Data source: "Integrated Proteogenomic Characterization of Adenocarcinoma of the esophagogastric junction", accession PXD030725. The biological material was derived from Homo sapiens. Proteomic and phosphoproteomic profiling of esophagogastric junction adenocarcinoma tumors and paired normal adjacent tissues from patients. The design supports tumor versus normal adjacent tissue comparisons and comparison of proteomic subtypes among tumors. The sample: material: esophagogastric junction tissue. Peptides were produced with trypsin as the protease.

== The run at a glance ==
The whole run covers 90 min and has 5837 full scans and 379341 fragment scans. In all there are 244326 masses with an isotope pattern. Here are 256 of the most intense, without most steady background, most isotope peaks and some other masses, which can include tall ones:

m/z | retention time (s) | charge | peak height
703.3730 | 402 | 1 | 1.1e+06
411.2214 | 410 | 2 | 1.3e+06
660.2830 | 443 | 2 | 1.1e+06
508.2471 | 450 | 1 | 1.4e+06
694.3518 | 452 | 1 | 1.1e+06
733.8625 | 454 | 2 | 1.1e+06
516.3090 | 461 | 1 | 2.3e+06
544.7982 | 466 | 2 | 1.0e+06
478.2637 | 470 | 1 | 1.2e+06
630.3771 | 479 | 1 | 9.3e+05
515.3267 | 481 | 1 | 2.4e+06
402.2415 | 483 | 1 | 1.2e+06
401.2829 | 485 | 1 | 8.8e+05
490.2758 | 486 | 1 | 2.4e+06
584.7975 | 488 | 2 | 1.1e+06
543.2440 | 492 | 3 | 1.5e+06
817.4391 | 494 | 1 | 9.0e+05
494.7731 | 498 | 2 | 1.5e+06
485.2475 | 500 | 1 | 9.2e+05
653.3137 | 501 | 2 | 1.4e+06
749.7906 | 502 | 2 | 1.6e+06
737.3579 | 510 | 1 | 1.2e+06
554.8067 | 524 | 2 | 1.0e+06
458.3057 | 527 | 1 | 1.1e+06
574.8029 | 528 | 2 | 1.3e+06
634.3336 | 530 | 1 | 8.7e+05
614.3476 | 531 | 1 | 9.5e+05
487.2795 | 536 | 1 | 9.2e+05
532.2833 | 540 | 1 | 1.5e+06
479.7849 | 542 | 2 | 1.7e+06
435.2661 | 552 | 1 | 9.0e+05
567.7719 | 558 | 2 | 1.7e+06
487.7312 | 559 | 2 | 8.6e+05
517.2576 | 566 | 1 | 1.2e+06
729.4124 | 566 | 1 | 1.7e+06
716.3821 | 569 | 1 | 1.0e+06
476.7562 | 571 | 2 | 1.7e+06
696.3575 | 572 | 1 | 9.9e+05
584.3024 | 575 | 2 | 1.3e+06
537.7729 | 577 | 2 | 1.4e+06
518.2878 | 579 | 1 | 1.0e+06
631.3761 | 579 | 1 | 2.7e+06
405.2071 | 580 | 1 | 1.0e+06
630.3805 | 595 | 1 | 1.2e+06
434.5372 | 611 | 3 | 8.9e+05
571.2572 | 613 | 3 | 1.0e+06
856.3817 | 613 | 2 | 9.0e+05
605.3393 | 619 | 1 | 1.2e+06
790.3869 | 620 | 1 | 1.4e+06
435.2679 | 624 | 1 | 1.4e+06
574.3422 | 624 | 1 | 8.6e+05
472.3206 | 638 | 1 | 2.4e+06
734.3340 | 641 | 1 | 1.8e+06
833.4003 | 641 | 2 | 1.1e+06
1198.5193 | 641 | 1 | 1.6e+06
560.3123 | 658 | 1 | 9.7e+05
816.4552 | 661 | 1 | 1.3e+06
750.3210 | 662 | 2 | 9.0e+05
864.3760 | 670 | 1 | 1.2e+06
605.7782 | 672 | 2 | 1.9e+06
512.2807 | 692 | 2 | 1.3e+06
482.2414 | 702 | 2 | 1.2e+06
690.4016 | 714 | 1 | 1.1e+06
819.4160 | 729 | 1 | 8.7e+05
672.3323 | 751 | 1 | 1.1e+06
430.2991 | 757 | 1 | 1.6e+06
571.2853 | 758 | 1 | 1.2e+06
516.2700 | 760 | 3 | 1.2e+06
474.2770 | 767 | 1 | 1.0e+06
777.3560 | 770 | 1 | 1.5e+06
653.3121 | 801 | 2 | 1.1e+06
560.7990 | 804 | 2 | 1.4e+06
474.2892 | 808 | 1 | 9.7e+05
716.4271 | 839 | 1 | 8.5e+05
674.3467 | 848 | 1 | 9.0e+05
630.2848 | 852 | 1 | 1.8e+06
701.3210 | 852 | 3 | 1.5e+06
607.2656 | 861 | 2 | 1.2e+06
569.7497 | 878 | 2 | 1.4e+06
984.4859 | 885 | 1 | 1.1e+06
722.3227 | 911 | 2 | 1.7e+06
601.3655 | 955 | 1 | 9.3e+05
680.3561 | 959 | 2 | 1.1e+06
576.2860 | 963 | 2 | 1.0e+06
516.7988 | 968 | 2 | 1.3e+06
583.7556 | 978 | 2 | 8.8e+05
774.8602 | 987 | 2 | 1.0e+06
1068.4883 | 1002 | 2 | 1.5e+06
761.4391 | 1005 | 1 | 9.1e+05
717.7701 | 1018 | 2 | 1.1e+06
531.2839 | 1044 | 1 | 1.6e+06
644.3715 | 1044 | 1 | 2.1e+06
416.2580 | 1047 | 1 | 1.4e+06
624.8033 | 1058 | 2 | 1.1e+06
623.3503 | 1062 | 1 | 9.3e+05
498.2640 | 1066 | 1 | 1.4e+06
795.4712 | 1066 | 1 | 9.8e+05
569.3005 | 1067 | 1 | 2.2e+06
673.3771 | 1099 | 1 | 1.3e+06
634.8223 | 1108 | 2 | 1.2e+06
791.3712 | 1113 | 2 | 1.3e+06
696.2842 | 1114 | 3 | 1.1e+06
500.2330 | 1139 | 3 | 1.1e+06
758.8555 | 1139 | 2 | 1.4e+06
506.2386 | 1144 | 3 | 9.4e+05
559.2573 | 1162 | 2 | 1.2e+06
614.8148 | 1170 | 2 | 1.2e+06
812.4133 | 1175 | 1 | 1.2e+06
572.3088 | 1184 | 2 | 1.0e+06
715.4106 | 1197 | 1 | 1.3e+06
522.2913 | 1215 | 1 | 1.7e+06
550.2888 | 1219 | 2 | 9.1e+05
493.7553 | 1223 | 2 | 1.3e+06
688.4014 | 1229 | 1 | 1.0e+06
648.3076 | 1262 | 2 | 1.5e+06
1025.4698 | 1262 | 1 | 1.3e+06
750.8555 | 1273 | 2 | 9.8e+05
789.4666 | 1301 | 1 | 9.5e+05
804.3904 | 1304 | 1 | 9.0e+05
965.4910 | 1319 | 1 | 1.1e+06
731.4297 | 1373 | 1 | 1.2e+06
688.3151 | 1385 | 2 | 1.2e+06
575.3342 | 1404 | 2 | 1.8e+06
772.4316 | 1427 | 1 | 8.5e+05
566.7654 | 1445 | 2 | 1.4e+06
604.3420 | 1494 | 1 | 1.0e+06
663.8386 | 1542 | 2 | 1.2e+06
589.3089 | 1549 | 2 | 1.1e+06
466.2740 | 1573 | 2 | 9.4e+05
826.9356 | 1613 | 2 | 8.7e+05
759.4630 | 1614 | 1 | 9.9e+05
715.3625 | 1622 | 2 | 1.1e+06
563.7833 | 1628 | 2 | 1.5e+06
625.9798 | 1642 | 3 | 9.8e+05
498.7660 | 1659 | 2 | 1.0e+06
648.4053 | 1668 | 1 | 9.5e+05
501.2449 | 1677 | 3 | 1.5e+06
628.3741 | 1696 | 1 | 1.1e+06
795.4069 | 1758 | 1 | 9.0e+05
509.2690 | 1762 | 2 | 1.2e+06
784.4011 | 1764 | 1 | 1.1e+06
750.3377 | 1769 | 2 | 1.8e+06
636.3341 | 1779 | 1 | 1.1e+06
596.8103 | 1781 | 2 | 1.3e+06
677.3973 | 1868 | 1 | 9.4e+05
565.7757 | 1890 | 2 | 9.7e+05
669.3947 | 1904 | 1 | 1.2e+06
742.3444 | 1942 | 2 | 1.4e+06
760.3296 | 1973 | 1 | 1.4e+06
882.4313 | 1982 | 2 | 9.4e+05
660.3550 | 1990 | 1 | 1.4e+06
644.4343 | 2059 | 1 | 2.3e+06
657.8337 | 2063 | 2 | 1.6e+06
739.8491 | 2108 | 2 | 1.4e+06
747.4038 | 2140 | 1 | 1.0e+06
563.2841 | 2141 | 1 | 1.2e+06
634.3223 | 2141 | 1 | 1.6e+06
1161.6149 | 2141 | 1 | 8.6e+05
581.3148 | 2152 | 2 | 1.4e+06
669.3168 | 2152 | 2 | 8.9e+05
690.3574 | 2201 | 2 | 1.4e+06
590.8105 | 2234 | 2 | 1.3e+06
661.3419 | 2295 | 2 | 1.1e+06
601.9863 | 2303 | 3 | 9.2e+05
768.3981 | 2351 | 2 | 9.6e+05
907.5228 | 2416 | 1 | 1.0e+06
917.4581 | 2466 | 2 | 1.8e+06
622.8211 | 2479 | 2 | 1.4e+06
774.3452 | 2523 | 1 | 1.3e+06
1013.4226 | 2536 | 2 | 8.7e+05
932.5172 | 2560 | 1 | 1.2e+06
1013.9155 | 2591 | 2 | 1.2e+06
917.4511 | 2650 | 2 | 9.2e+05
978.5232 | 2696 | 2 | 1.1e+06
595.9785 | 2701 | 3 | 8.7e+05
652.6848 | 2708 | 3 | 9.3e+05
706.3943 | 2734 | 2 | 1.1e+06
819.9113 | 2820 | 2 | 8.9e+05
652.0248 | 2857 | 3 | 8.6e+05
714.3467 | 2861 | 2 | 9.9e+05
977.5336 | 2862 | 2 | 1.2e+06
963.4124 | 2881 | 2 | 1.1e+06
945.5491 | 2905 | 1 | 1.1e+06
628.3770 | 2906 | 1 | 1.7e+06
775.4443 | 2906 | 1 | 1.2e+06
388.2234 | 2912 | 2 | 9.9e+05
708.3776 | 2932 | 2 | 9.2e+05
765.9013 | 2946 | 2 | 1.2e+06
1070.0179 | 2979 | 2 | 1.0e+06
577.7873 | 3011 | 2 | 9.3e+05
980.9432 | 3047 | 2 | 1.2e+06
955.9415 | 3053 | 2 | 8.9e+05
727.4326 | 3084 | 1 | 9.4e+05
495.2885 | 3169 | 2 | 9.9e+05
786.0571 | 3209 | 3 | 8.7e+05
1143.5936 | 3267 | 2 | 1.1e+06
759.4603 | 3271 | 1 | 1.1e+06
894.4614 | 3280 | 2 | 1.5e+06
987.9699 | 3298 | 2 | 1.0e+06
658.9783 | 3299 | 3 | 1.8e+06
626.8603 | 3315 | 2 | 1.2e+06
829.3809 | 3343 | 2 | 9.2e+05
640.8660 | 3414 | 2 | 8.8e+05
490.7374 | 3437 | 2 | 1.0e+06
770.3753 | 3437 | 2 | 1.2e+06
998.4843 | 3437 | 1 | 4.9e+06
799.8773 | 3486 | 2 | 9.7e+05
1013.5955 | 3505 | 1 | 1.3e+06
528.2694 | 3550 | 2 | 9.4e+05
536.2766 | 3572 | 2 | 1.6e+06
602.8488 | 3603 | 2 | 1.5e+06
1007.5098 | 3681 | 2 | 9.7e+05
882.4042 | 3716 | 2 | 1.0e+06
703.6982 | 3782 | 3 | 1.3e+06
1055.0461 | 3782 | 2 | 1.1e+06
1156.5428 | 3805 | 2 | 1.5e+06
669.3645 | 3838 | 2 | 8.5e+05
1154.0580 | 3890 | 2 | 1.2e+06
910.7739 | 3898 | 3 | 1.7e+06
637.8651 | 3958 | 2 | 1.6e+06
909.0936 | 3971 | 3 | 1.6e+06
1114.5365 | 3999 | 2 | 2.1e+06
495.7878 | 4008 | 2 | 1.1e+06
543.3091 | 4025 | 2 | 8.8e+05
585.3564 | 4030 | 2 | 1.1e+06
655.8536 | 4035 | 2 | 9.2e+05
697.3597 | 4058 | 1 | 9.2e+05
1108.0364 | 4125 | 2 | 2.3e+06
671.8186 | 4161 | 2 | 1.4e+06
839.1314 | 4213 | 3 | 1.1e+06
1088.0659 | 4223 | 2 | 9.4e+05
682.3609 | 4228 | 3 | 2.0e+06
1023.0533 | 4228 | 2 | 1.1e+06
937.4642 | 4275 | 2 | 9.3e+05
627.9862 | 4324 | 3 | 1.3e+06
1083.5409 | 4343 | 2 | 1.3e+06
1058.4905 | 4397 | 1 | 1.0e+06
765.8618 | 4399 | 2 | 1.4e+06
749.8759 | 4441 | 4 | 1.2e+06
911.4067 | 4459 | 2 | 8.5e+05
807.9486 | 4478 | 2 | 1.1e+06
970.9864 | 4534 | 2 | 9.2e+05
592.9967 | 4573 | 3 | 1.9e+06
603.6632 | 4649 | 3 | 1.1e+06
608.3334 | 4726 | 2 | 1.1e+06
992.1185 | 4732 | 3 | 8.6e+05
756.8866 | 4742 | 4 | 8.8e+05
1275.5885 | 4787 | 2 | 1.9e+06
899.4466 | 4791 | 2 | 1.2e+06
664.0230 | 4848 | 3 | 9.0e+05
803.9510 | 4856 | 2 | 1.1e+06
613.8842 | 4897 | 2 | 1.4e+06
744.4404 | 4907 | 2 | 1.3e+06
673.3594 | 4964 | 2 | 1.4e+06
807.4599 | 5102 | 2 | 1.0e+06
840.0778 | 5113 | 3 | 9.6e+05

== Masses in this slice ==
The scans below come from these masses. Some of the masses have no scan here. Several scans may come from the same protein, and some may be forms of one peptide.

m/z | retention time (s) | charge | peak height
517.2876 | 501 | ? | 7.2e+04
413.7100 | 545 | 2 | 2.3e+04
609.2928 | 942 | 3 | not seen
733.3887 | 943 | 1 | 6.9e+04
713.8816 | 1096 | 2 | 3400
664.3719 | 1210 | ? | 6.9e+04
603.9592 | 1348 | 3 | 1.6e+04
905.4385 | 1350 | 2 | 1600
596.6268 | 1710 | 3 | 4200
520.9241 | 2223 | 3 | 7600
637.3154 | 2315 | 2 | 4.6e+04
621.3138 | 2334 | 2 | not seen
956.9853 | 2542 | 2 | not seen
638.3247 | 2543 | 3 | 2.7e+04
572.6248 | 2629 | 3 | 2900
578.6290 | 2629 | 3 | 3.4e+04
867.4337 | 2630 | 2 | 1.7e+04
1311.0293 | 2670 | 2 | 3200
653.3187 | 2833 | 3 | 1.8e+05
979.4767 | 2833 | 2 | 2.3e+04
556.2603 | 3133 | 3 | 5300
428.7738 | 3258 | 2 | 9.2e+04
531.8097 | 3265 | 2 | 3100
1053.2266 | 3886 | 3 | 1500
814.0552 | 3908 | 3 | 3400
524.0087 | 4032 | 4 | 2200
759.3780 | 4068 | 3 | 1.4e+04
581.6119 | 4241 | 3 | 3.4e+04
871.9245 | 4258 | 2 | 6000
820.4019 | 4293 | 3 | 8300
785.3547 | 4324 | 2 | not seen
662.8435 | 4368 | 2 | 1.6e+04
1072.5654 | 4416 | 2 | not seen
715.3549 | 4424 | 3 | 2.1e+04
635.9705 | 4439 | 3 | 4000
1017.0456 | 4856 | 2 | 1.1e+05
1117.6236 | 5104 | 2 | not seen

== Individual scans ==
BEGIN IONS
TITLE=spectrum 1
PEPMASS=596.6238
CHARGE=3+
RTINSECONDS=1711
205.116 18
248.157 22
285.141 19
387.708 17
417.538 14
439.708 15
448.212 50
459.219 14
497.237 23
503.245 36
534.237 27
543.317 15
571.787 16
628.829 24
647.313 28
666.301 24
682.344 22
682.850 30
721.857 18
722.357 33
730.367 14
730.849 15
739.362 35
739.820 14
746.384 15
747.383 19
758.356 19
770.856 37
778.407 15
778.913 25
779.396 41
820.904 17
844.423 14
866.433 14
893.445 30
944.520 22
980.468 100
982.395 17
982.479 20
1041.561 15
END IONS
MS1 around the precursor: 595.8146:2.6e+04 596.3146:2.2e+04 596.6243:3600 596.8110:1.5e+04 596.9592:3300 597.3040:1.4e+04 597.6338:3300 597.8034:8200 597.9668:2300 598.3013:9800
Marked peaks: 248.157: y_2; 439.708: b_7-NH3++; 448.212: b_7++; 647.313: y_5; 682.344: y_11++; 682.850: y_11++ 13C; 730.367: y_12-H2O++; 730.849: y_12-NH3++; 739.362: y_12++; 746.384: y_6; 758.356: b_6; 770.856: b_12++; 820.904: y_13++; 893.445: y_7
Best match: FYNHPVHFVFHDTK (99%)
From: Metal transporter CNNM4 (CNNM4, Q6P4Q7)

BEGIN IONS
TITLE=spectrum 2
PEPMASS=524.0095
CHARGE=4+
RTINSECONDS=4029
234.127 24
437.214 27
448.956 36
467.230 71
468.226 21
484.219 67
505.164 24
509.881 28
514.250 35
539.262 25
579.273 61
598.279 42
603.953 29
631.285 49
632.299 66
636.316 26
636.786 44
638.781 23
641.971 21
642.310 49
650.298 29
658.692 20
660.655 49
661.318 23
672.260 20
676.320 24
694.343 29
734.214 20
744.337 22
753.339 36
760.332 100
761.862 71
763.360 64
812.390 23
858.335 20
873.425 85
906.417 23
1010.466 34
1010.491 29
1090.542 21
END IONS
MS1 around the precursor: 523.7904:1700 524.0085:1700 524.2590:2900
Marked peaks: 437.214: y_7++; 484.219: y_4; 579.273: y_9++; 603.953: y_14+++; 631.285: y_5; 636.786: y_10++; 660.655: y_16+++; 753.339: y_12-NH3++; 760.332: y_6; 761.862: y_12++; 812.390: y_13++; 873.425: y_7; 1010.491: y_8
Best match: IGLWTHLDFHLEFHGDR (99%)
From: Transmembrane 9 superfamily member 1 (TM9SF1, O15321)

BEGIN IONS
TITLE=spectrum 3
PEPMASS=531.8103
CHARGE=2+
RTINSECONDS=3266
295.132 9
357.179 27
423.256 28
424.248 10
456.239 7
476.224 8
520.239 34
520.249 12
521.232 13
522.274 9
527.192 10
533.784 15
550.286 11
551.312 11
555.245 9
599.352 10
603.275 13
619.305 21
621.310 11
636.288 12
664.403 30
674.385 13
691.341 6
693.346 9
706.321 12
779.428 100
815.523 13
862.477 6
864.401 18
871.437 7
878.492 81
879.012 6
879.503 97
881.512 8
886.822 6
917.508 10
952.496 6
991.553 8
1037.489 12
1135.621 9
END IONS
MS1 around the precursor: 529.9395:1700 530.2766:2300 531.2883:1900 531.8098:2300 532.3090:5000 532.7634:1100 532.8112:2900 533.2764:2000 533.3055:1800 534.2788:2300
Marked peaks: 423.256: y_3; 456.239: internal-VDLQ; 520.239: internal-DLQY; 551.312: y_4; 664.403: y_5; 779.428: y_6; 878.492: y_7
Best match: ALVDLQYIK (99%)
From: Metal transporter CNNM4 (CNNM4, Q6P4Q7)

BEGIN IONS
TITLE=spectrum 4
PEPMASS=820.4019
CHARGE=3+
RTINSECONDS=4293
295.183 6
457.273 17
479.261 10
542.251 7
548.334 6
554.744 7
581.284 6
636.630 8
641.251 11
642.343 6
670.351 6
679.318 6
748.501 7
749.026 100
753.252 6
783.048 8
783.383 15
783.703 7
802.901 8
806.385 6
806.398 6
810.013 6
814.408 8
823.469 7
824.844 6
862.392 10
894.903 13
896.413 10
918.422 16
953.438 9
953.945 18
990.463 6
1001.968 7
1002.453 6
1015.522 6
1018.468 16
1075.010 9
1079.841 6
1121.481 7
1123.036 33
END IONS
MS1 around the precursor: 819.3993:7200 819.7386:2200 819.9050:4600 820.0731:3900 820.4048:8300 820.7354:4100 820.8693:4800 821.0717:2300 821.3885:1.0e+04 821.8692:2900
Marked peaks: 457.273: y_4; 749.026: y_19+++; 814.408: p-H2O+++; 823.469: y_7-H2O; 953.438: y_16++; 953.945: y_16++ 13C; 1001.968: b_17++; 1123.036: y_19++
Best match: LTPLEAC(cam)AHSFFDELRDPNVK (60%)
From: Glycogen synthase kinase-3 beta (GSK3B, P49841), if the peptide is right

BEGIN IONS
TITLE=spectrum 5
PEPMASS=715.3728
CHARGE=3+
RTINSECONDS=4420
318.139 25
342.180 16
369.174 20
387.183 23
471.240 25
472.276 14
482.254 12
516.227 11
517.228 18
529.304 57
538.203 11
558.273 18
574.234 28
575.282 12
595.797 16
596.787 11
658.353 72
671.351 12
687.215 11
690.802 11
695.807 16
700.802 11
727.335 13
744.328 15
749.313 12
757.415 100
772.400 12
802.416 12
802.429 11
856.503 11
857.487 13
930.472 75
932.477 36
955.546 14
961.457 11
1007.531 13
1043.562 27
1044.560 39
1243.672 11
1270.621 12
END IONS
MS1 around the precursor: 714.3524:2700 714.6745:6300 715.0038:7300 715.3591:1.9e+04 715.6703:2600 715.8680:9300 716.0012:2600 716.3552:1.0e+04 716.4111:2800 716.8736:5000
Marked peaks: 529.304: y_5; 658.353: y_6; 757.415: y_7; 772.400: y_14-H2O++; 856.503: y_8; 955.546: y_9; 1270.621: b_11-H2O
Best match: ILELNQEDFSVVVEPGVTR (90%)
From: Probable D-lactate dehydrogenase, mitochondrial (LDHD, Q86WU2)
Likely interfering peptide: ADSLLEDITDIPK, charge 2, m/z 715.37; its peaks: 387.183: b_4; 472.276: y_4; 930.472: y_8; 1243.672: y_11

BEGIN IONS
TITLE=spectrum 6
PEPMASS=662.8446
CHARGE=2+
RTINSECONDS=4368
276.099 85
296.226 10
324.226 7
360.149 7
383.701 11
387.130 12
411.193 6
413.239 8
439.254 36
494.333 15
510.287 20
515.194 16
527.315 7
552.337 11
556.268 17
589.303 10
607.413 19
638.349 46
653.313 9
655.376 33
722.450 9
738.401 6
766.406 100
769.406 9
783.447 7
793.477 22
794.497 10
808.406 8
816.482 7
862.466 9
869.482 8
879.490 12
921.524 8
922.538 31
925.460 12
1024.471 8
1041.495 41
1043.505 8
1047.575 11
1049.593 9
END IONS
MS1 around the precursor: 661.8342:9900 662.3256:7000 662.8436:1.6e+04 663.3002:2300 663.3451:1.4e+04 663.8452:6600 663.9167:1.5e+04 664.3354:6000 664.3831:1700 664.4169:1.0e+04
Marked peaks: 276.099: y_2; 324.226: internal-LPL; 387.130: y_3-NH3; 413.239: internal-LLDA; 439.254: internal-PLLD; 494.333: b_5; 510.287: internal-PLLDA; 515.194: y_4-NH3; 607.413: b_6; 638.349: internal-PLLDAQ; 722.450: b_7; 793.477: b_8; 921.524: b_9; 1024.471: y_9-NH3; 1041.495: y_9; 1049.593: b_10
Best match: AVLPLLDAQQPC(cam) (99%)
From: Twinfilin-2 (TWF2, Q6IBS0)

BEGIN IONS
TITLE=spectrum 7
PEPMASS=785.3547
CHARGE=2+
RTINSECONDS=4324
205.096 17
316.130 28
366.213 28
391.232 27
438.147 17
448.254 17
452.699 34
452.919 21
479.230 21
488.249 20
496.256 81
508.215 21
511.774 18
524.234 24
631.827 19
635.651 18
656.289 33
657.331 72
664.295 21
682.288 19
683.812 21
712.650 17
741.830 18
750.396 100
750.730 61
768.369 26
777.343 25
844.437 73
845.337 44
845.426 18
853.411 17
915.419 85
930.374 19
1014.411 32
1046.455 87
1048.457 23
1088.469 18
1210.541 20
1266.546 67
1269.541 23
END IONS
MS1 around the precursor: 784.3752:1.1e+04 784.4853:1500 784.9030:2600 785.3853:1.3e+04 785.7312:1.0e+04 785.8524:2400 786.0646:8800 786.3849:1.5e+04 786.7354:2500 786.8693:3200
Marked peaks: 205.096: b_2; 366.213: y_3; 657.331: y_6; 768.369: y_7-H2O; 915.419: y_8; 1046.455: y_9; 1266.546: y_11
Best match: GFVGYMEESGFLPH (90%)
From: Transmembrane 9 superfamily member 1 (TM9SF1, O15321)

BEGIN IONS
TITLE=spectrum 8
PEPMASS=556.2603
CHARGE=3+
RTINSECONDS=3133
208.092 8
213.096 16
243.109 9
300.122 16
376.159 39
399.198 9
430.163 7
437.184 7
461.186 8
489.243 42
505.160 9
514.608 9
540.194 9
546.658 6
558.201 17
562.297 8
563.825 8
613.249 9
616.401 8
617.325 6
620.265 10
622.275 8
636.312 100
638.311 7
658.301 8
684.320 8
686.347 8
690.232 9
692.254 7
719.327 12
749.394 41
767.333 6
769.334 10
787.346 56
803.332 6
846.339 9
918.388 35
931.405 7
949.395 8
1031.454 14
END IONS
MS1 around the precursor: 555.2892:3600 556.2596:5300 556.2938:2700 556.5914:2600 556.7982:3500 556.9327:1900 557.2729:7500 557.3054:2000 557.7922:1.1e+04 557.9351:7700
Marked peaks: 213.096: y_2; 376.159: y_3; 489.243: y_4; 505.160: internal-DEEM; 558.201: internal-PSDEE; 636.312: y_5; 658.301: b_6; 719.327: y_12++; 749.394: y_6; 769.334: b_7-H2O; 787.346: b_7; 918.388: b_8; 1031.454: b_9
Best match: TKPSDEEMLFIYGH (99%)
From: Acyl-CoA-binding protein (DBI, P07108)

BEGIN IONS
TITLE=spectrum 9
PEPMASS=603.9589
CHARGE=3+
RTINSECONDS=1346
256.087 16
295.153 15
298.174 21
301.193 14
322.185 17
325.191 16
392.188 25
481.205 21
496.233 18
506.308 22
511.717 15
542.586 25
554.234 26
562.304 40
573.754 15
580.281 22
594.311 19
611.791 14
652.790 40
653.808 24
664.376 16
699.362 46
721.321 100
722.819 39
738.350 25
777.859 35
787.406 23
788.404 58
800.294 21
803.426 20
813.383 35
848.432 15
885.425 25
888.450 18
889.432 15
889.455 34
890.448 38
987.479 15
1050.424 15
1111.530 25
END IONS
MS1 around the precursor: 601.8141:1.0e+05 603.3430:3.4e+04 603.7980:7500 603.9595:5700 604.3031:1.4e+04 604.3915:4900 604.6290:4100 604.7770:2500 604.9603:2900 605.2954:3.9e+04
Marked peaks: 322.185: internal-ALH; 506.308: b_5; 542.586: y_16+++; 562.304: y_6; 573.754: y_11++; 580.281: y_17+++; 652.790: y_13++; 664.376: b_7; 699.362: y_7; 721.321: y_14++; 738.350: b_15++; 777.859: y_15++; 813.383: y_16++; 885.425: y_9; 1111.530: b_11
Best match: ALALHGTC(cam)TGEHGIGMGK (99%)
From: Probable D-lactate dehydrogenase, mitochondrial (LDHD, Q86WU2)

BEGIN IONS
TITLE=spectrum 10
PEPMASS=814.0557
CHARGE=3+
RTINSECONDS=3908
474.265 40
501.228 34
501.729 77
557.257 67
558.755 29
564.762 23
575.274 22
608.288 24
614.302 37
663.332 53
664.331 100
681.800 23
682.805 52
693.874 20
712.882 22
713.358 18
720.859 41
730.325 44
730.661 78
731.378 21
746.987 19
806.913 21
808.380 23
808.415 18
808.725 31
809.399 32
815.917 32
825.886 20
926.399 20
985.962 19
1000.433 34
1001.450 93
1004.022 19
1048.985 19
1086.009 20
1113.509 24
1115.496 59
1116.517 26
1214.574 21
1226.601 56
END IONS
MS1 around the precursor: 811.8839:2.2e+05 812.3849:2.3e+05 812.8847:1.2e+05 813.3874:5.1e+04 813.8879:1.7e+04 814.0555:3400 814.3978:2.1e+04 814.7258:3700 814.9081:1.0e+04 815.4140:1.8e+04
Marked peaks: 474.265: y_4; 501.228: y_9++; 557.257: b_10++; 663.332: b_12++; 664.331: y_12++; 720.859: y_13++; 808.380: p-NH3+++; 1000.433: b_9; 1001.450: y_9; 1113.509: b_10; 1115.496: y_10; 1214.574: y_11; 1226.601: b_11
Best match: VGDGNFHC(cam)ILLVNPDDAEELGR (90%)
From: Probable D-lactate dehydrogenase, mitochondrial (LDHD, Q86WU2)

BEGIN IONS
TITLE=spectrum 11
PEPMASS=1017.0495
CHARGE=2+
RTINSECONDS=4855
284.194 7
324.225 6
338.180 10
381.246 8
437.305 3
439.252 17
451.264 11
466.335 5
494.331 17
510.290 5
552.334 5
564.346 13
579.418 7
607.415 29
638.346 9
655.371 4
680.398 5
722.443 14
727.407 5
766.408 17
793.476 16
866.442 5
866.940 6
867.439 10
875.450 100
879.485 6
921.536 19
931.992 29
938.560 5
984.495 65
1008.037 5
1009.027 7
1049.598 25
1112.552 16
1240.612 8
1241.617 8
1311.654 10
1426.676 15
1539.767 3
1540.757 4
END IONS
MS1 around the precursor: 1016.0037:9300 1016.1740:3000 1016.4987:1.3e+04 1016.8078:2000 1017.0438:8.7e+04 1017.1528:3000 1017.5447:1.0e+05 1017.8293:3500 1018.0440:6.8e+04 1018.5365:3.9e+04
Relative to scan 6, the neutral mass is about 708.41 Da heavier. Shared peaks include scan 6's b_5, b_6, b_7, b_8, b_9 and b_10. Shifted by that mass: that scan's y_2 to 984.495 (y_7 here).
Marked peaks: 284.194: b_3; 324.225: internal-LPL; 338.180: y_2; 381.246: b_4; 439.252: internal-PLLD; 451.264: y_3; 466.335: a_5; 494.331: b_5; 510.290: internal-PLLDA; 564.346: y_4; 579.418: a_6; 607.415: b_6; 638.346: internal-PLLDAQ; 722.443: b_7; 727.407: y_5; 793.476: b_8; 866.442: y_14-H2O++; 866.940: y_14-NH3++; 867.439: y_14-NH3++ 13C; 875.450: y_14++; 921.536: b_9; 931.992: y_15++; 984.495: y_7; 1008.037: p-H2O++; 1049.598: b_10; 1112.552: y_8; 1240.612: y_9; 1241.617: y_9 13C; 1311.654: y_10; 1426.676: y_11; 1539.767: y_12
Best match: AVLPLLDAQQPC(cam)YLLYR (99%)
From: Twinfilin-2 (TWF2, Q6IBS0)

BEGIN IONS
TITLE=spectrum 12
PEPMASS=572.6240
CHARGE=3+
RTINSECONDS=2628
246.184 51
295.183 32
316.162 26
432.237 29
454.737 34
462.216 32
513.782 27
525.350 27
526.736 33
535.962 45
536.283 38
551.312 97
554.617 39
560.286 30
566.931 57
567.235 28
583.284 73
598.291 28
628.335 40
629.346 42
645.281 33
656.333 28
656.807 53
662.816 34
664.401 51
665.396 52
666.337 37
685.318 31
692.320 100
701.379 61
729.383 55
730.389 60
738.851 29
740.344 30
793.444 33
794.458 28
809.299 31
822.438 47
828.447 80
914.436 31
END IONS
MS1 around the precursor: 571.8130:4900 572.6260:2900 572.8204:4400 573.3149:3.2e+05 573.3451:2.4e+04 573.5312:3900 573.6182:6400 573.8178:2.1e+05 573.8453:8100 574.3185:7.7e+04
Marked peaks: 246.184: y_2; 454.737: y_8++; 462.216: b_9++; 526.736: b_10++; 551.312: y_5; 567.235: b_6; 583.284: b_11++; 656.807: b_12++; 664.401: y_6; 685.318: b_13++; 729.383: y_14++; 793.444: y_7
Best match: (pyro)-EFGGGHIKDELFGTVK (70%)
From: Twinfilin-2 (TWF2, Q6IBS0), if the peptide is right

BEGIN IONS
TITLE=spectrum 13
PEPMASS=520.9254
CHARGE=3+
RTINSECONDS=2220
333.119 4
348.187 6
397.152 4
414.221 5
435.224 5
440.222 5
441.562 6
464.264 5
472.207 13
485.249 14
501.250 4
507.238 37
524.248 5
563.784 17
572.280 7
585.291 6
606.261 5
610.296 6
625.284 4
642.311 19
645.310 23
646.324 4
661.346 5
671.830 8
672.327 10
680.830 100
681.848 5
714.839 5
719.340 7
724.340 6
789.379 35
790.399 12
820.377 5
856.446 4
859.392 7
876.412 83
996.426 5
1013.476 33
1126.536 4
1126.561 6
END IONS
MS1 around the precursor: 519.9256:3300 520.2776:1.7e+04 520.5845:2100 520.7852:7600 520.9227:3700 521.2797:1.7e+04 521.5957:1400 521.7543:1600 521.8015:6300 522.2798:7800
Marked peaks: 435.224: b_4; 472.207: y_3; 485.249: internal-AYIH; 507.238: y_8++; 563.784: y_9++; 585.291: y_4; 625.284: y_5-NH3; 642.311: y_5; 645.310: y_10++; 671.830: y_11-H2O++; 672.327: y_11-H2O++ 13C; 680.830: y_11++; 789.379: y_6; 859.392: y_7-NH3; 876.412: y_7; 1013.476: y_8; 1126.561: y_9
Best match: SLAYIHSFGIC(cam)HR (99%)
From: Glycogen synthase kinase-3 beta (GSK3B, P49841)

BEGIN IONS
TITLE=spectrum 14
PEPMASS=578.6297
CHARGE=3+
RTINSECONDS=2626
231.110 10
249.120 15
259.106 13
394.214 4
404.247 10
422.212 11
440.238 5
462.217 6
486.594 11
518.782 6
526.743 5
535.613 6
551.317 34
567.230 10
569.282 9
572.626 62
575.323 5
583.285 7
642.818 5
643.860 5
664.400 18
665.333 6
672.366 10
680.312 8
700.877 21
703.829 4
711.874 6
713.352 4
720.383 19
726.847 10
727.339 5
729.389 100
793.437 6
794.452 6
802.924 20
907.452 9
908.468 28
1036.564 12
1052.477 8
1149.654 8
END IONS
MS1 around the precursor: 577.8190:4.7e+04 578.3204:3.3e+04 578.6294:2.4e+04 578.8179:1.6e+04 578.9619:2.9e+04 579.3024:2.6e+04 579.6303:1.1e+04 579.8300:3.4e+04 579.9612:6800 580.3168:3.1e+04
Marked peaks: 249.120: a_2; 259.106: b_2-H2O; 404.247: y_4; 462.217: b_9-H2O++; 486.594: y_14+++; 518.782: y_9++; 526.743: b_10-H2O++; 535.613: y_15+++; 551.317: y_5; 567.230: b_6-H2O; 572.626: p-H2O+++; 575.323: y_10++; 583.285: b_11-H2O++; 643.860: y_11++; 664.400: y_6; 672.366: y_12++; 680.312: b_7-H2O; 700.877: y_13++; 720.383: y_14-H2O++; 729.389: y_14++; 793.437: y_7; 802.924: y_15++; 908.468: y_8; 1036.564: y_9; 1052.477: b_10-H2O; 1149.654: y_10
Best match: EFGGGHIKDELFGTVK (99%)
From: Twinfilin-2 (TWF2, Q6IBS0)

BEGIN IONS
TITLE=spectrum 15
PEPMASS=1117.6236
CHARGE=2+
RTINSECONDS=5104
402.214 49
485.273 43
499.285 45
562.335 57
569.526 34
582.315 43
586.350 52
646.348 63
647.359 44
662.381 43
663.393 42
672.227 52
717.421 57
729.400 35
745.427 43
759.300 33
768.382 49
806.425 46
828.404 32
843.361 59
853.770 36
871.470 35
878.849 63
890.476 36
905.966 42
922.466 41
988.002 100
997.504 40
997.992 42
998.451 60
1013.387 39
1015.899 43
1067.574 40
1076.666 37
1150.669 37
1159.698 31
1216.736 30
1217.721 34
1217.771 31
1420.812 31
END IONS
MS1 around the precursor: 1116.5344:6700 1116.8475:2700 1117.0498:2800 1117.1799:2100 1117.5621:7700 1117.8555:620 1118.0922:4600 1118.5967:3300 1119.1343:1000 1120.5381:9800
Marked peaks: 499.285: b_5; 646.348: b_6; 662.381: y_6; 745.427: b_7; 871.470: b_9-H2O; 1159.698: y_11; 1216.736: y_12
Best match: NLTGLFVGSEGTLGLITATTLR (85%)
From: Probable D-lactate dehydrogenase, mitochondrial (LDHD, Q86WU2)

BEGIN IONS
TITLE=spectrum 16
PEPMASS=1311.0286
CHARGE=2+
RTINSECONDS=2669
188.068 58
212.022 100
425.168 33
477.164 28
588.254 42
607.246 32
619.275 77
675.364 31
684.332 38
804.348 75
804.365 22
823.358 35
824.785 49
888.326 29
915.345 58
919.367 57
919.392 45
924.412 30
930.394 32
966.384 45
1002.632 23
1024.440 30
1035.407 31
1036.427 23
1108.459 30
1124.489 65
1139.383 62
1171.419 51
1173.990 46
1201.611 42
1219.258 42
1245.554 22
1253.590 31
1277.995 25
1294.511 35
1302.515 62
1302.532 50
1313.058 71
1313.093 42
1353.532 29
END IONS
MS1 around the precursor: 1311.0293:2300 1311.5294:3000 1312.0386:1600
Marked peaks: 619.275: y_5; 804.365: y_7; 919.392: y_8; 1035.407: b_9-H2O; 1036.427: b_9-NH3; 1124.489: b_10; 1302.515: p-NH3++; 1353.532: y_12
Best match: YNLDEETTSAGSGDDFDQGDNGWK (60%)
From: Transmembrane 9 superfamily member 1 (TM9SF1, O15321), if the peptide is right

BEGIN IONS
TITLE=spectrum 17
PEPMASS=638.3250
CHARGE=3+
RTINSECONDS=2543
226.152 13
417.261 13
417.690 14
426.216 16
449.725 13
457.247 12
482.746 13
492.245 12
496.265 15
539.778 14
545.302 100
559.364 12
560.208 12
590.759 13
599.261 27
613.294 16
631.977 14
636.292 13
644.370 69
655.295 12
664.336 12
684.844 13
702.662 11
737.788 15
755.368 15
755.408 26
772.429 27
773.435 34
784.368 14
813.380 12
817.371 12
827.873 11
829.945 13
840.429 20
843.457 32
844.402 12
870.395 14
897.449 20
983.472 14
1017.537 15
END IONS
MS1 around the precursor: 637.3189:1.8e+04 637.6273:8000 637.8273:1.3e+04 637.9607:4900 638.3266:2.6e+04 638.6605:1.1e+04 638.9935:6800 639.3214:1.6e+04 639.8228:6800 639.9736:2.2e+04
Marked peaks: 457.247: y_8-NH3++; 492.245: b_8++; 545.302: y_4; 644.370: y_5; 655.295: b_5; 684.844: b_12++; 755.368: y_13-NH3++; 755.408: y_6-NH3; 772.429: y_6; 813.380: b_14++; 843.457: y_7; 983.472: b_8; 1017.537: y_9
Best match: ILC(cam)HMQLSSAQVEQLR (99%)
From: Transmembrane 9 superfamily member 1 (TM9SF1, O15321)

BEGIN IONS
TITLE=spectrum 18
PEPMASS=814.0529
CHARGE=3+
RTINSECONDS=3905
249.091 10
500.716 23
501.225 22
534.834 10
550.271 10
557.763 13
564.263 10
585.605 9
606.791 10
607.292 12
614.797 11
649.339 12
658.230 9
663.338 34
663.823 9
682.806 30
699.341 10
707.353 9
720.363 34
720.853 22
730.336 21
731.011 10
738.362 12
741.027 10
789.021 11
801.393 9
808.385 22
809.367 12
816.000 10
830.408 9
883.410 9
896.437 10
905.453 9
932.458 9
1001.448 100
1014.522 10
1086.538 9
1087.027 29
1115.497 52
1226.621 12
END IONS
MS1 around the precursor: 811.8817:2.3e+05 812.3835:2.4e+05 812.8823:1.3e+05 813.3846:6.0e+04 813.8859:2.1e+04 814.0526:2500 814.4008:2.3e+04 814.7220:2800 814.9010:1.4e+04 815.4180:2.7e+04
The same precursor as scan 10 and at about the same time. Shared peaks include that scan's b_11, b_12++, y_9, y_9++ and y_10.
Marked peaks: 500.716: b_9++; 501.225: y_9++; 663.338: b_12++; 720.363: b_13++; 808.385: p-NH3+++; 1001.448: y_9; 1115.497: y_10; 1226.621: b_11
Best match: VGDGNFHC(cam)ILLVNPDDAEELGR (60%)
From: Probable D-lactate dehydrogenase, mitochondrial (LDHD, Q86WU2), if the peptide is right

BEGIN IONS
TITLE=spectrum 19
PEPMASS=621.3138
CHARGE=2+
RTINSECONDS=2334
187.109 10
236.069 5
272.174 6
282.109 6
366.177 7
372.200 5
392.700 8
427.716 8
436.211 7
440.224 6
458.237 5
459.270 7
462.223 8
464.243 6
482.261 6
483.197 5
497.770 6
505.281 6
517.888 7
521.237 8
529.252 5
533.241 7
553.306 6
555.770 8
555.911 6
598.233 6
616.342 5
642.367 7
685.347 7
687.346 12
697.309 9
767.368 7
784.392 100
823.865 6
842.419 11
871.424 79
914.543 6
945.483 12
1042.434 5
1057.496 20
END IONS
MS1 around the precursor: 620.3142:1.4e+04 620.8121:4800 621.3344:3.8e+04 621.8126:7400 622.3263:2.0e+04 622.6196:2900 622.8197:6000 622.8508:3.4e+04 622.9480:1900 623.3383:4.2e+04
Marked peaks: 392.700: y_7++; 436.211: y_8++; 440.224: b_4-H2O; 458.237: b_4; 529.252: y_9++; 555.770: y_10-H2O++; 687.346: y_6; 767.368: y_7-NH3; 784.392: y_7; 871.424: y_8; 1057.496: y_9
Best match: LAWSPDNSPVR (80%)
From: Twinfilin-2 (TWF2, Q6IBS0), if the peptide is right

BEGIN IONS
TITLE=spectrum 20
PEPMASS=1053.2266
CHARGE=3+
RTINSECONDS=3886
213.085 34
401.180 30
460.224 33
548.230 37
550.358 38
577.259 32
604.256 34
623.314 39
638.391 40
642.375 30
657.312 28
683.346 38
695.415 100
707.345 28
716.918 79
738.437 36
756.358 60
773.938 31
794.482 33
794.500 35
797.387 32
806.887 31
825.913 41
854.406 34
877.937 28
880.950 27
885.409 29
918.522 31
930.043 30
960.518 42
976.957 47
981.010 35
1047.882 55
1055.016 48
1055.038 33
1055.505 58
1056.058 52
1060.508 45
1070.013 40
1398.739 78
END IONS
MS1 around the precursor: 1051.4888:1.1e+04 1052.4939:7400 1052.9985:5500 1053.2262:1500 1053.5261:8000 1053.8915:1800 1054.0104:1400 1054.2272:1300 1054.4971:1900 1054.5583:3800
Marked peaks: 548.230: b_5; 638.391: y_5; 695.415: y_6; 716.918: y_13++; 773.938: y_14++; 794.482: y_7; 797.387: b_15-H2O++; 854.406: b_16-H2O++; 1060.508: b_20-H2O++; 1398.739: y_26++
Best match: M(ox)ITEGGVSINHQQVTNPESVLIVGQHILK (90%)
From: Tyrosine--tRNA ligase, mitochondrial (YARS2, Q9Y2Z4)

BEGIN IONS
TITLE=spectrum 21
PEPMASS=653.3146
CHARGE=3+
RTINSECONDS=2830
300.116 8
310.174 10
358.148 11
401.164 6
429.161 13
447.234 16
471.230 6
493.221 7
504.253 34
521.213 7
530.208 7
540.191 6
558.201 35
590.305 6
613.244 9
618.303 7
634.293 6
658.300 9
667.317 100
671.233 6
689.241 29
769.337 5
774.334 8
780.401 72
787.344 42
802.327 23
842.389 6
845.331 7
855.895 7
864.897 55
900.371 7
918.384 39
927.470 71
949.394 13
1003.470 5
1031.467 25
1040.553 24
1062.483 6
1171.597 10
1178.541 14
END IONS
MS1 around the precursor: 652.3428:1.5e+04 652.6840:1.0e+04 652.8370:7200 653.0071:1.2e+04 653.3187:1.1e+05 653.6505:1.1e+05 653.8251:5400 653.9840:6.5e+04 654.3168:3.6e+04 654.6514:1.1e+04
Against scan 8, the neutral mass is about 291.16 Da heavier. The peaks in common include scan 8's b_6, b_7, b_8 and b_9. Shifted by that mass: scan 8's y_2 to 504.253 (y_4 here), y_3 to 667.317 (y_5 here), y_4 to 780.401 (y_6 here), y_5 to 927.470 (y_7 here), y_6 to 1040.553 (y_8 here).
Marked peaks: 300.116: internal-PSD; 310.174: y_2; 358.148: internal-YGH; 429.161: internal-PSDE; 447.234: y_3; 471.230: internal-IYGH; 504.253: y_4; 521.213: internal-YGHY; 558.201: internal-PSDEE; 658.300: b_6; 667.317: y_5; 689.241: internal-PSDEEM; 769.337: b_7-H2O; 780.401: y_6; 787.344: b_7; 855.895: y_14-H2O++; 864.897: y_14++; 900.371: b_8-H2O; 918.384: b_8; 927.470: y_7; 1003.470: a_9; 1031.467: b_9; 1040.553: y_8; 1171.597: y_9; 1178.541: b_10
Best match: TKPSDEEMLFIYGHYK (99%)
From: Acyl-CoA-binding protein (DBI, P07108)

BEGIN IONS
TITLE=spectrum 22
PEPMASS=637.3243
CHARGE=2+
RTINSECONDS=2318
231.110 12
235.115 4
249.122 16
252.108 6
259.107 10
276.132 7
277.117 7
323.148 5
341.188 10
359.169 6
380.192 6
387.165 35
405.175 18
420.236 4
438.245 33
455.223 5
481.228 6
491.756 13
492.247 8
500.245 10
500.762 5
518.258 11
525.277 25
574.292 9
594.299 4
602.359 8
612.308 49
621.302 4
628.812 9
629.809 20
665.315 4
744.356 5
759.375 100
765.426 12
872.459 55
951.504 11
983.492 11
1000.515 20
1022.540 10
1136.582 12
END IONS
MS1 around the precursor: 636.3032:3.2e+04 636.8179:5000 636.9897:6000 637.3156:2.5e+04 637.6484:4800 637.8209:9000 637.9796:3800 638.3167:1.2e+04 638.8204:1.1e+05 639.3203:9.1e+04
Marked peaks: 252.108: b_2; 323.148: b_3; 455.223: b_8-H2O++; 602.359: y_6; 628.812: p-NH3++; 765.426: y_7; 951.504: y_8; 1022.540: y_9; 1136.582: y_10
Best match: HNAWYAALATR (90%)
From: Probable D-lactate dehydrogenase, mitochondrial (LDHD, Q86WU2)

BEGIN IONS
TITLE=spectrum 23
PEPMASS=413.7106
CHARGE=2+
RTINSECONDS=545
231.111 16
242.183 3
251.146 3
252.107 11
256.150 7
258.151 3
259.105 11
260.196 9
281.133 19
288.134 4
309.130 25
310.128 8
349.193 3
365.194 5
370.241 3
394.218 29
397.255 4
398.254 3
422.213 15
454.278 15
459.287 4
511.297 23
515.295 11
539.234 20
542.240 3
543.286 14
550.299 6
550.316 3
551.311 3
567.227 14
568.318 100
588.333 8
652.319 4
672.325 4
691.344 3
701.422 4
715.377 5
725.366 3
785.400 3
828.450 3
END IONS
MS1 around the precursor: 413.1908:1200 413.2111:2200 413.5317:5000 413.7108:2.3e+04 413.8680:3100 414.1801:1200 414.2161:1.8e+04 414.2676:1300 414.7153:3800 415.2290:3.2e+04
Marked peaks: 231.111: a_2; 242.183: y_2-H2O; 252.107: internal-GGH; 256.150: y_5++; 259.105: b_2; 260.196: y_2; 288.134: a_3; 309.130: internal-GGGH; 365.194: internal-GGHI; 397.255: y_3; 454.278: y_4; 511.297: y_5; 539.234: a_6; 567.227: b_6; 568.318: y_6; 715.377: y_7
Best match: (pyro)-EFGGGHIK (75%)
From: Twinfilin-2 (TWF2, Q6IBS0) (or a close relative), if the peptide is right

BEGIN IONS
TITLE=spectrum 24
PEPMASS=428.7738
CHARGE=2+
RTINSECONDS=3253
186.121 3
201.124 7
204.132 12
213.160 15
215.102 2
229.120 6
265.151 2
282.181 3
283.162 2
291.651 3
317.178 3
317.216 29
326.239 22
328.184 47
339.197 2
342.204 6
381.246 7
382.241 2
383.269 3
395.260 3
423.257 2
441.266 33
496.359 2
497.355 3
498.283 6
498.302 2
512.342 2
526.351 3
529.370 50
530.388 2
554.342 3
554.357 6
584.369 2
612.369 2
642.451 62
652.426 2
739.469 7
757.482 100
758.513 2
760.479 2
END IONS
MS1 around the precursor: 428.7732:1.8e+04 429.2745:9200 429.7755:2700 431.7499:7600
Marked peaks: nothing assigned
Best match: unknown

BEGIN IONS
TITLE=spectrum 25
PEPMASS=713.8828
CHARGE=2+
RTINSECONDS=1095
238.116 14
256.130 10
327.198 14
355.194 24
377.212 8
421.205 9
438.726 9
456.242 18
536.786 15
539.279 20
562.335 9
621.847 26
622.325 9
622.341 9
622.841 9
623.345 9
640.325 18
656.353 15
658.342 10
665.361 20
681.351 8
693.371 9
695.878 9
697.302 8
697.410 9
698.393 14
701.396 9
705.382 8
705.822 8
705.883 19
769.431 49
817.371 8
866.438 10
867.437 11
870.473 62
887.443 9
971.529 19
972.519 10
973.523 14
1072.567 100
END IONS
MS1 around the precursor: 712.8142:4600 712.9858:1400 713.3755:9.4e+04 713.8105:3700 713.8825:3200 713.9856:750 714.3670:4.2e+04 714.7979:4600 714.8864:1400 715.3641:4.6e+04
Marked peaks: 238.116: b_3-H2O; 256.130: b_3; 355.194: b_4; 377.212: y_3; 456.242: b_5; 536.786: y_10++; 539.279: b_6-H2O; 621.847: y_12++; 640.325: b_7-H2O; 656.353: y_13-H2O++; 658.342: b_7; 665.361: y_13++; 698.393: y_6; 705.382: p-NH3++; 769.431: y_7; 866.438: b_9; 870.473: y_8; 971.529: y_9; 1072.567: y_10
Best match: PSAVTTTAHLATTR (99%)
From: Three-prime repair exonuclease 1 (TREX1, Q9NSU2)

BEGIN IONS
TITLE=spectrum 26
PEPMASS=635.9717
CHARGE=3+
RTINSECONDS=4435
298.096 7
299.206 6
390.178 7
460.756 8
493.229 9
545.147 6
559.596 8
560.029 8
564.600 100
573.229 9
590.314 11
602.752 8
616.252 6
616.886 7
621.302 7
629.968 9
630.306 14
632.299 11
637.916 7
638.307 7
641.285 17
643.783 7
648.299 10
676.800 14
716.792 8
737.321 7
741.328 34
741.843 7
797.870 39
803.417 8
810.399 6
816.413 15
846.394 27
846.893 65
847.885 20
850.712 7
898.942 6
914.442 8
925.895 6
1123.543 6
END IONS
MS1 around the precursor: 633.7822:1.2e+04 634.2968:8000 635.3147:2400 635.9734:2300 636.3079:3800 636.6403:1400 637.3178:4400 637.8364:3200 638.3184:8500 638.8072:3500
Marked peaks: 564.600: y_14+++; 629.968: p-H2O+++; 630.306: p-NH3+++; 641.285: y_10++; 676.800: y_11++; 741.328: y_12++; 797.870: y_13++; 846.394: y_14++
Best match: LTPLEAC(cam)AHSFFDELR (90%)
From: Glycogen synthase kinase-3 beta (GSK3B, P49841)

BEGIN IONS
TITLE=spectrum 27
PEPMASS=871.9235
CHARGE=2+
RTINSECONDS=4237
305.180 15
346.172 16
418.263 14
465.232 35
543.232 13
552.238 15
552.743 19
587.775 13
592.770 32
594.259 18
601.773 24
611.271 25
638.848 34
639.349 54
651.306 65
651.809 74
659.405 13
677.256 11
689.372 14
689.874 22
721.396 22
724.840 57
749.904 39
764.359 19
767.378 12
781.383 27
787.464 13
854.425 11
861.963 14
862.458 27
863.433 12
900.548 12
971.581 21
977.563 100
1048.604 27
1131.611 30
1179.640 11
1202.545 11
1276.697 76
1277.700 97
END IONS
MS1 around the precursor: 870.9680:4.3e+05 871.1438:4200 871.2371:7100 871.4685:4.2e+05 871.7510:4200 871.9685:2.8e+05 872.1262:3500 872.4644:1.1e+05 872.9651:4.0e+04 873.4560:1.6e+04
Marked peaks: 543.232: b_10-H2O++; 552.238: b_10++; 552.743: b_10++ 13C; 592.770: b_11-H2O++; 601.773: b_11++; 651.306: b_12++; 651.809: b_12++ 13C; 677.256: b_6; 724.840: b_13++; 781.383: b_14++; 1202.545: b_11
Best match: HTHEGDPLESVVFIY (85%)
From: Twinfilin-2 (TWF2, Q6IBS0)

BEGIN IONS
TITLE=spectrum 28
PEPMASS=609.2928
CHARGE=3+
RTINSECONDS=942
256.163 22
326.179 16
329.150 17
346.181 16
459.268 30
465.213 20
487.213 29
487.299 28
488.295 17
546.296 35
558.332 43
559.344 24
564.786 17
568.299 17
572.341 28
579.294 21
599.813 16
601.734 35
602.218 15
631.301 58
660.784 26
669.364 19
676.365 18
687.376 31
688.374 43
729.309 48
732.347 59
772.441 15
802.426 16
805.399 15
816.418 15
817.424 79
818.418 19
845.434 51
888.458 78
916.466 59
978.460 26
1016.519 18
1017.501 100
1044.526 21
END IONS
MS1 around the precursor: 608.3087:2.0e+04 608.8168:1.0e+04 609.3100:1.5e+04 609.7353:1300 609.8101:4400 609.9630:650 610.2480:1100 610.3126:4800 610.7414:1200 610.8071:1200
Marked peaks: 256.163: b_3; 488.295: b_5-H2O; 660.784: y_13++; 729.309: y_14++
Best match: ALALHGTC(cam)TGEHGIGM(ox)GK (60%)
From: Probable D-lactate dehydrogenase, mitochondrial (LDHD, Q86WU2), if the peptide is right
Likely interfering peptide: AQEAEEAGAALR, charge 2, m/z 608.30; its peaks: 487.299: y_5; 558.332: y_6; 687.376: y_7; 816.418: y_8

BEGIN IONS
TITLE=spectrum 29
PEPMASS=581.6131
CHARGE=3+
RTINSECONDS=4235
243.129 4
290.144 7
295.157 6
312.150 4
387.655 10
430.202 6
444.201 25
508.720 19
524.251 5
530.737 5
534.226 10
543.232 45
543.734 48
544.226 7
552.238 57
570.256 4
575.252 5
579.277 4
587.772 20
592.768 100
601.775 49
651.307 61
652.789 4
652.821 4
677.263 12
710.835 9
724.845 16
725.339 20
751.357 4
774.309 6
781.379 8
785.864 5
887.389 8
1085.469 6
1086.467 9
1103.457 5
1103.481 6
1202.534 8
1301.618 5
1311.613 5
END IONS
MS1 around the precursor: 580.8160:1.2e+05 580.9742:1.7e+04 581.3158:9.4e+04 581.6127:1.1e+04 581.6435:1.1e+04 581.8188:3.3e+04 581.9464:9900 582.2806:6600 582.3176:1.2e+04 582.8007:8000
Same neutral mass as scan 27, at another charge and at about the same time. The peaks in common include scan 27's b_6, b_10++, b_11, b_11++, b_12++, b_13++ and b_14++.
Marked peaks: 387.655: b_7++; 444.201: b_8++; 508.720: b_9++; 543.232: b_10-H2O++; 543.734: b_10-H2O++ 13C; 544.226: b_5-H2O; 552.238: b_10++; 592.768: b_11-H2O++; 601.775: b_11++; 651.307: b_12++; 677.263: b_6; 724.845: b_13++; 774.309: b_7; 781.379: b_14++; 887.389: b_8; 1085.469: b_10-H2O; 1103.481: b_10; 1202.534: b_11; 1301.618: b_12
Best match: HTHEGDPLESVVFIY (99%)
From: Twinfilin-2 (TWF2, Q6IBS0)

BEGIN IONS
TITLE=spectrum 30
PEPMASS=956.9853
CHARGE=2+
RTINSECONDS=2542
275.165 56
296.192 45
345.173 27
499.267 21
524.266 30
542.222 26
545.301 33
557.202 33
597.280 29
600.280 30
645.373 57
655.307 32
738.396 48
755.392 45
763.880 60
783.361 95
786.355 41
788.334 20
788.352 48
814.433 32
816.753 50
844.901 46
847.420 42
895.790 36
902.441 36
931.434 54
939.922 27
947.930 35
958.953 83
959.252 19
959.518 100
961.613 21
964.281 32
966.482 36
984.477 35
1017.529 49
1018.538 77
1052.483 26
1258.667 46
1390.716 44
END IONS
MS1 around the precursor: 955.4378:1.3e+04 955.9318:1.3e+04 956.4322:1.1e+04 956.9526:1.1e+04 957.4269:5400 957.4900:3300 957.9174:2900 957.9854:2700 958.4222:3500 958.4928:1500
The same neutral mass as scan 17, at another charge and at about the same time. The peaks in common include that scan's b_5, y_4 and y_9.
Marked peaks: 524.266: b_4; 542.222: internal-LC(cam)HM; 545.301: y_4; 655.307: b_5; 755.392: y_6-NH3; 763.880: y_13++; 783.361: b_6; 1017.529: y_9; 1052.483: b_9-H2O; 1258.667: y_11
Best match: ILC(cam)HMQLSSAQVEQLR (90%)
From: Transmembrane 9 superfamily member 1 (TM9SF1, O15321)

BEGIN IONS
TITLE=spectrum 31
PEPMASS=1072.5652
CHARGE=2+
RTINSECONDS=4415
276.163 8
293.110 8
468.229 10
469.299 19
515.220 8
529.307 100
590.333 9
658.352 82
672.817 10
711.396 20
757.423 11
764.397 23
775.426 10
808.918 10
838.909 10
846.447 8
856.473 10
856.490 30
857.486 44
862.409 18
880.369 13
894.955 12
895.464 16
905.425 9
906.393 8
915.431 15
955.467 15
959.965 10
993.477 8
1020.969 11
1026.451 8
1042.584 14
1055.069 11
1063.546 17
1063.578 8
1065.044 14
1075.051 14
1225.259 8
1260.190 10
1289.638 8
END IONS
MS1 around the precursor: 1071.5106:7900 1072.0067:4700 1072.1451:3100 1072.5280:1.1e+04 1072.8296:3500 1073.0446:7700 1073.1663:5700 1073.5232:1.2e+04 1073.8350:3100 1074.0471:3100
The same neutral mass as scan 5, in a different charge state and at about the same time. Recurring here: that scan's y_5, y_6, y_7 and y_8.
Marked peaks: 276.163: y_2; 469.299: b_4; 529.307: y_5; 658.352: y_6; 711.396: b_6; 757.423: y_7; 856.490: y_8; 894.955: y_16++; 895.464: y_16++ 13C; 955.467: b_8; 1042.584: y_10; 1063.546: p-H2O++
Best match: ILELNQEDFSVVVEPGVTR (99%)
From: Probable D-lactate dehydrogenase, mitochondrial (LDHD, Q86WU2)

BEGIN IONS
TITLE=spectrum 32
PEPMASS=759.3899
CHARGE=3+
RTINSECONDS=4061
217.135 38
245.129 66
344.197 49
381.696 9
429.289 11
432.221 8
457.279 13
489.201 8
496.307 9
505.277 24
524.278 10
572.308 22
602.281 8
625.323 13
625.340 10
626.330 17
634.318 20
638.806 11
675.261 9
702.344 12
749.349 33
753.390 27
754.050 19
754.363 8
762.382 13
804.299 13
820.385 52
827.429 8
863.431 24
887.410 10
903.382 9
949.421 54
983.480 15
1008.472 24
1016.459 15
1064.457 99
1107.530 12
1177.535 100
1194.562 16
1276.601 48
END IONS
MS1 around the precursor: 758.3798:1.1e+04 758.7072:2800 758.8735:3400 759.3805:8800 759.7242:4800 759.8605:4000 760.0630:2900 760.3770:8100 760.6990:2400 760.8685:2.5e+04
Marked peaks: 344.197: y_3-NH3; 381.696: y_6++; 432.221: y_7++; 524.278: y_4; 625.323: y_5; 753.390: p-H2O+++; 762.382: y_6; 863.431: y_7; 983.480: b_9
Best match: SLDGLRPDEFLGLTHTYSVR (90%)
From: Transmembrane 9 superfamily member 1 (TM9SF1, O15321)

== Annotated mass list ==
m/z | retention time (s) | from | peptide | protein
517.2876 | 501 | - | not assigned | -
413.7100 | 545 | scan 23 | (pyro)-EFGGGHIK (uncertain) | TWF2 (or a close relative), if the peptide is right
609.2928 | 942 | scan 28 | ALALHGTC(cam)TGEHGIGM(ox)GK (uncertain) | LDHD, if the peptide is right
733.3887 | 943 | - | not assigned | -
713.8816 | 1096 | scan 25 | PSAVTTTAHLATTR | TREX1
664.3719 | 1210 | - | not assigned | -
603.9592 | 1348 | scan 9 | ALALHGTC(cam)TGEHGIGMGK | LDHD
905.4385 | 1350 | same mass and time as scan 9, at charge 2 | ALALHGTC(cam)TGEHGIGMGK | LDHD
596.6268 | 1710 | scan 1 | FYNHPVHFVFHDTK | CNNM4
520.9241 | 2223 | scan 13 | SLAYIHSFGIC(cam)HR | GSK3B
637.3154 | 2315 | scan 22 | HNAWYAALATR | LDHD
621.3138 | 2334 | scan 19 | LAWSPDNSPVR (uncertain) | TWF2, if the peptide is right
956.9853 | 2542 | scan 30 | ILC(cam)HMQLSSAQVEQLR | TM9SF1
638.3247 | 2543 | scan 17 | ILC(cam)HMQLSSAQVEQLR | TM9SF1
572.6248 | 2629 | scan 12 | (pyro)-EFGGGHIKDELFGTVK (uncertain) | TWF2, if the peptide is right
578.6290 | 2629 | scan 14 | EFGGGHIKDELFGTVK | TWF2
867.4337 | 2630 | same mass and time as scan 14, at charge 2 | EFGGGHIKDELFGTVK | TWF2
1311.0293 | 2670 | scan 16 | YNLDEETTSAGSGDDFDQGDNGWK (uncertain) | TM9SF1, if the peptide is right
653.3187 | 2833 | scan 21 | TKPSDEEMLFIYGHYK | DBI
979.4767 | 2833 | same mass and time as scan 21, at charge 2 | TKPSDEEMLFIYGHYK | DBI
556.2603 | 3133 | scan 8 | TKPSDEEMLFIYGH | DBI
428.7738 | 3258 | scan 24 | not assigned | -
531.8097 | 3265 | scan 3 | ALVDLQYIK | CNNM4
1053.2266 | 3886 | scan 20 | M(ox)ITEGGVSINHQQVTNPESVLIVGQHILK | YARS2
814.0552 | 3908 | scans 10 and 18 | VGDGNFHC(cam)ILLVNPDDAEELGR | LDHD
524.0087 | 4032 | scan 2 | IGLWTHLDFHLEFHGDR | TM9SF1
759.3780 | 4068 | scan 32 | SLDGLRPDEFLGLTHTYSVR | TM9SF1
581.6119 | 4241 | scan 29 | HTHEGDPLESVVFIY | TWF2
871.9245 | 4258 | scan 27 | HTHEGDPLESVVFIY | TWF2
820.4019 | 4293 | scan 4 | LTPLEAC(cam)AHSFFDELRDPNVK (uncertain) | GSK3B, if the peptide is right
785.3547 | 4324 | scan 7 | GFVGYMEESGFLPH | TM9SF1
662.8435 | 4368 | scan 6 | AVLPLLDAQQPC(cam) | TWF2
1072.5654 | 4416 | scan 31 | ILELNQEDFSVVVEPGVTR | LDHD
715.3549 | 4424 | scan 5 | ILELNQEDFSVVVEPGVTR | LDHD
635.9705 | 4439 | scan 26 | LTPLEAC(cam)AHSFFDELR | GSK3B
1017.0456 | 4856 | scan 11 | AVLPLLDAQQPC(cam)YLLYR | TWF2
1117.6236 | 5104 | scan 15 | NLTGLFVGSEGTLGLITATTLR | LDHD

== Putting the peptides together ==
- Scans 1 and 3: 2 peptides of Metal transporter CNNM4 (CNNM4, Q6P4Q7). These scans cover residues 444-457 and 702-710 of its 775 residues.
- Scans 2, 7, 17, 30 and 32: 4 peptides of Transmembrane 9 superfamily member 1 (TM9SF1, O15321). These scans cover residues 105-120, 140-153, 157-173 and 188-207 of its 606 residues. Scan 16 may belong here too.
- Scans 5, 9, 10, 15, 22 and 31: 5 peptides of Probable D-lactate dehydrogenase, mitochondrial (LDHD, Q86WU2). These scans cover residues 122-140, 240-261, 371-381, 422-443 and 455-472 of its 507 residues. Scans 18 and 28 may belong here too.
- Scans 6, 11, 14, 27 and 29: 4 peptides of Twinfilin-2 (TWF2, Q6IBS0). These scans cover residues 56-72, 111-126 and 243-257 of its 349 residues. Scans 12, 19 and 23 may belong here too.
- Scans 8 and 21: 2 peptides of Acyl-CoA-binding protein (DBI, P07108). These scans cover residues 18-33 of its 87 residues.
- Scans 13 and 26: 2 peptides of Glycogen synthase kinase-3 beta (GSK3B, P49841). These scans cover residues 168-180 and 329-344 of its 420 residues. Scan 4 may belong here too.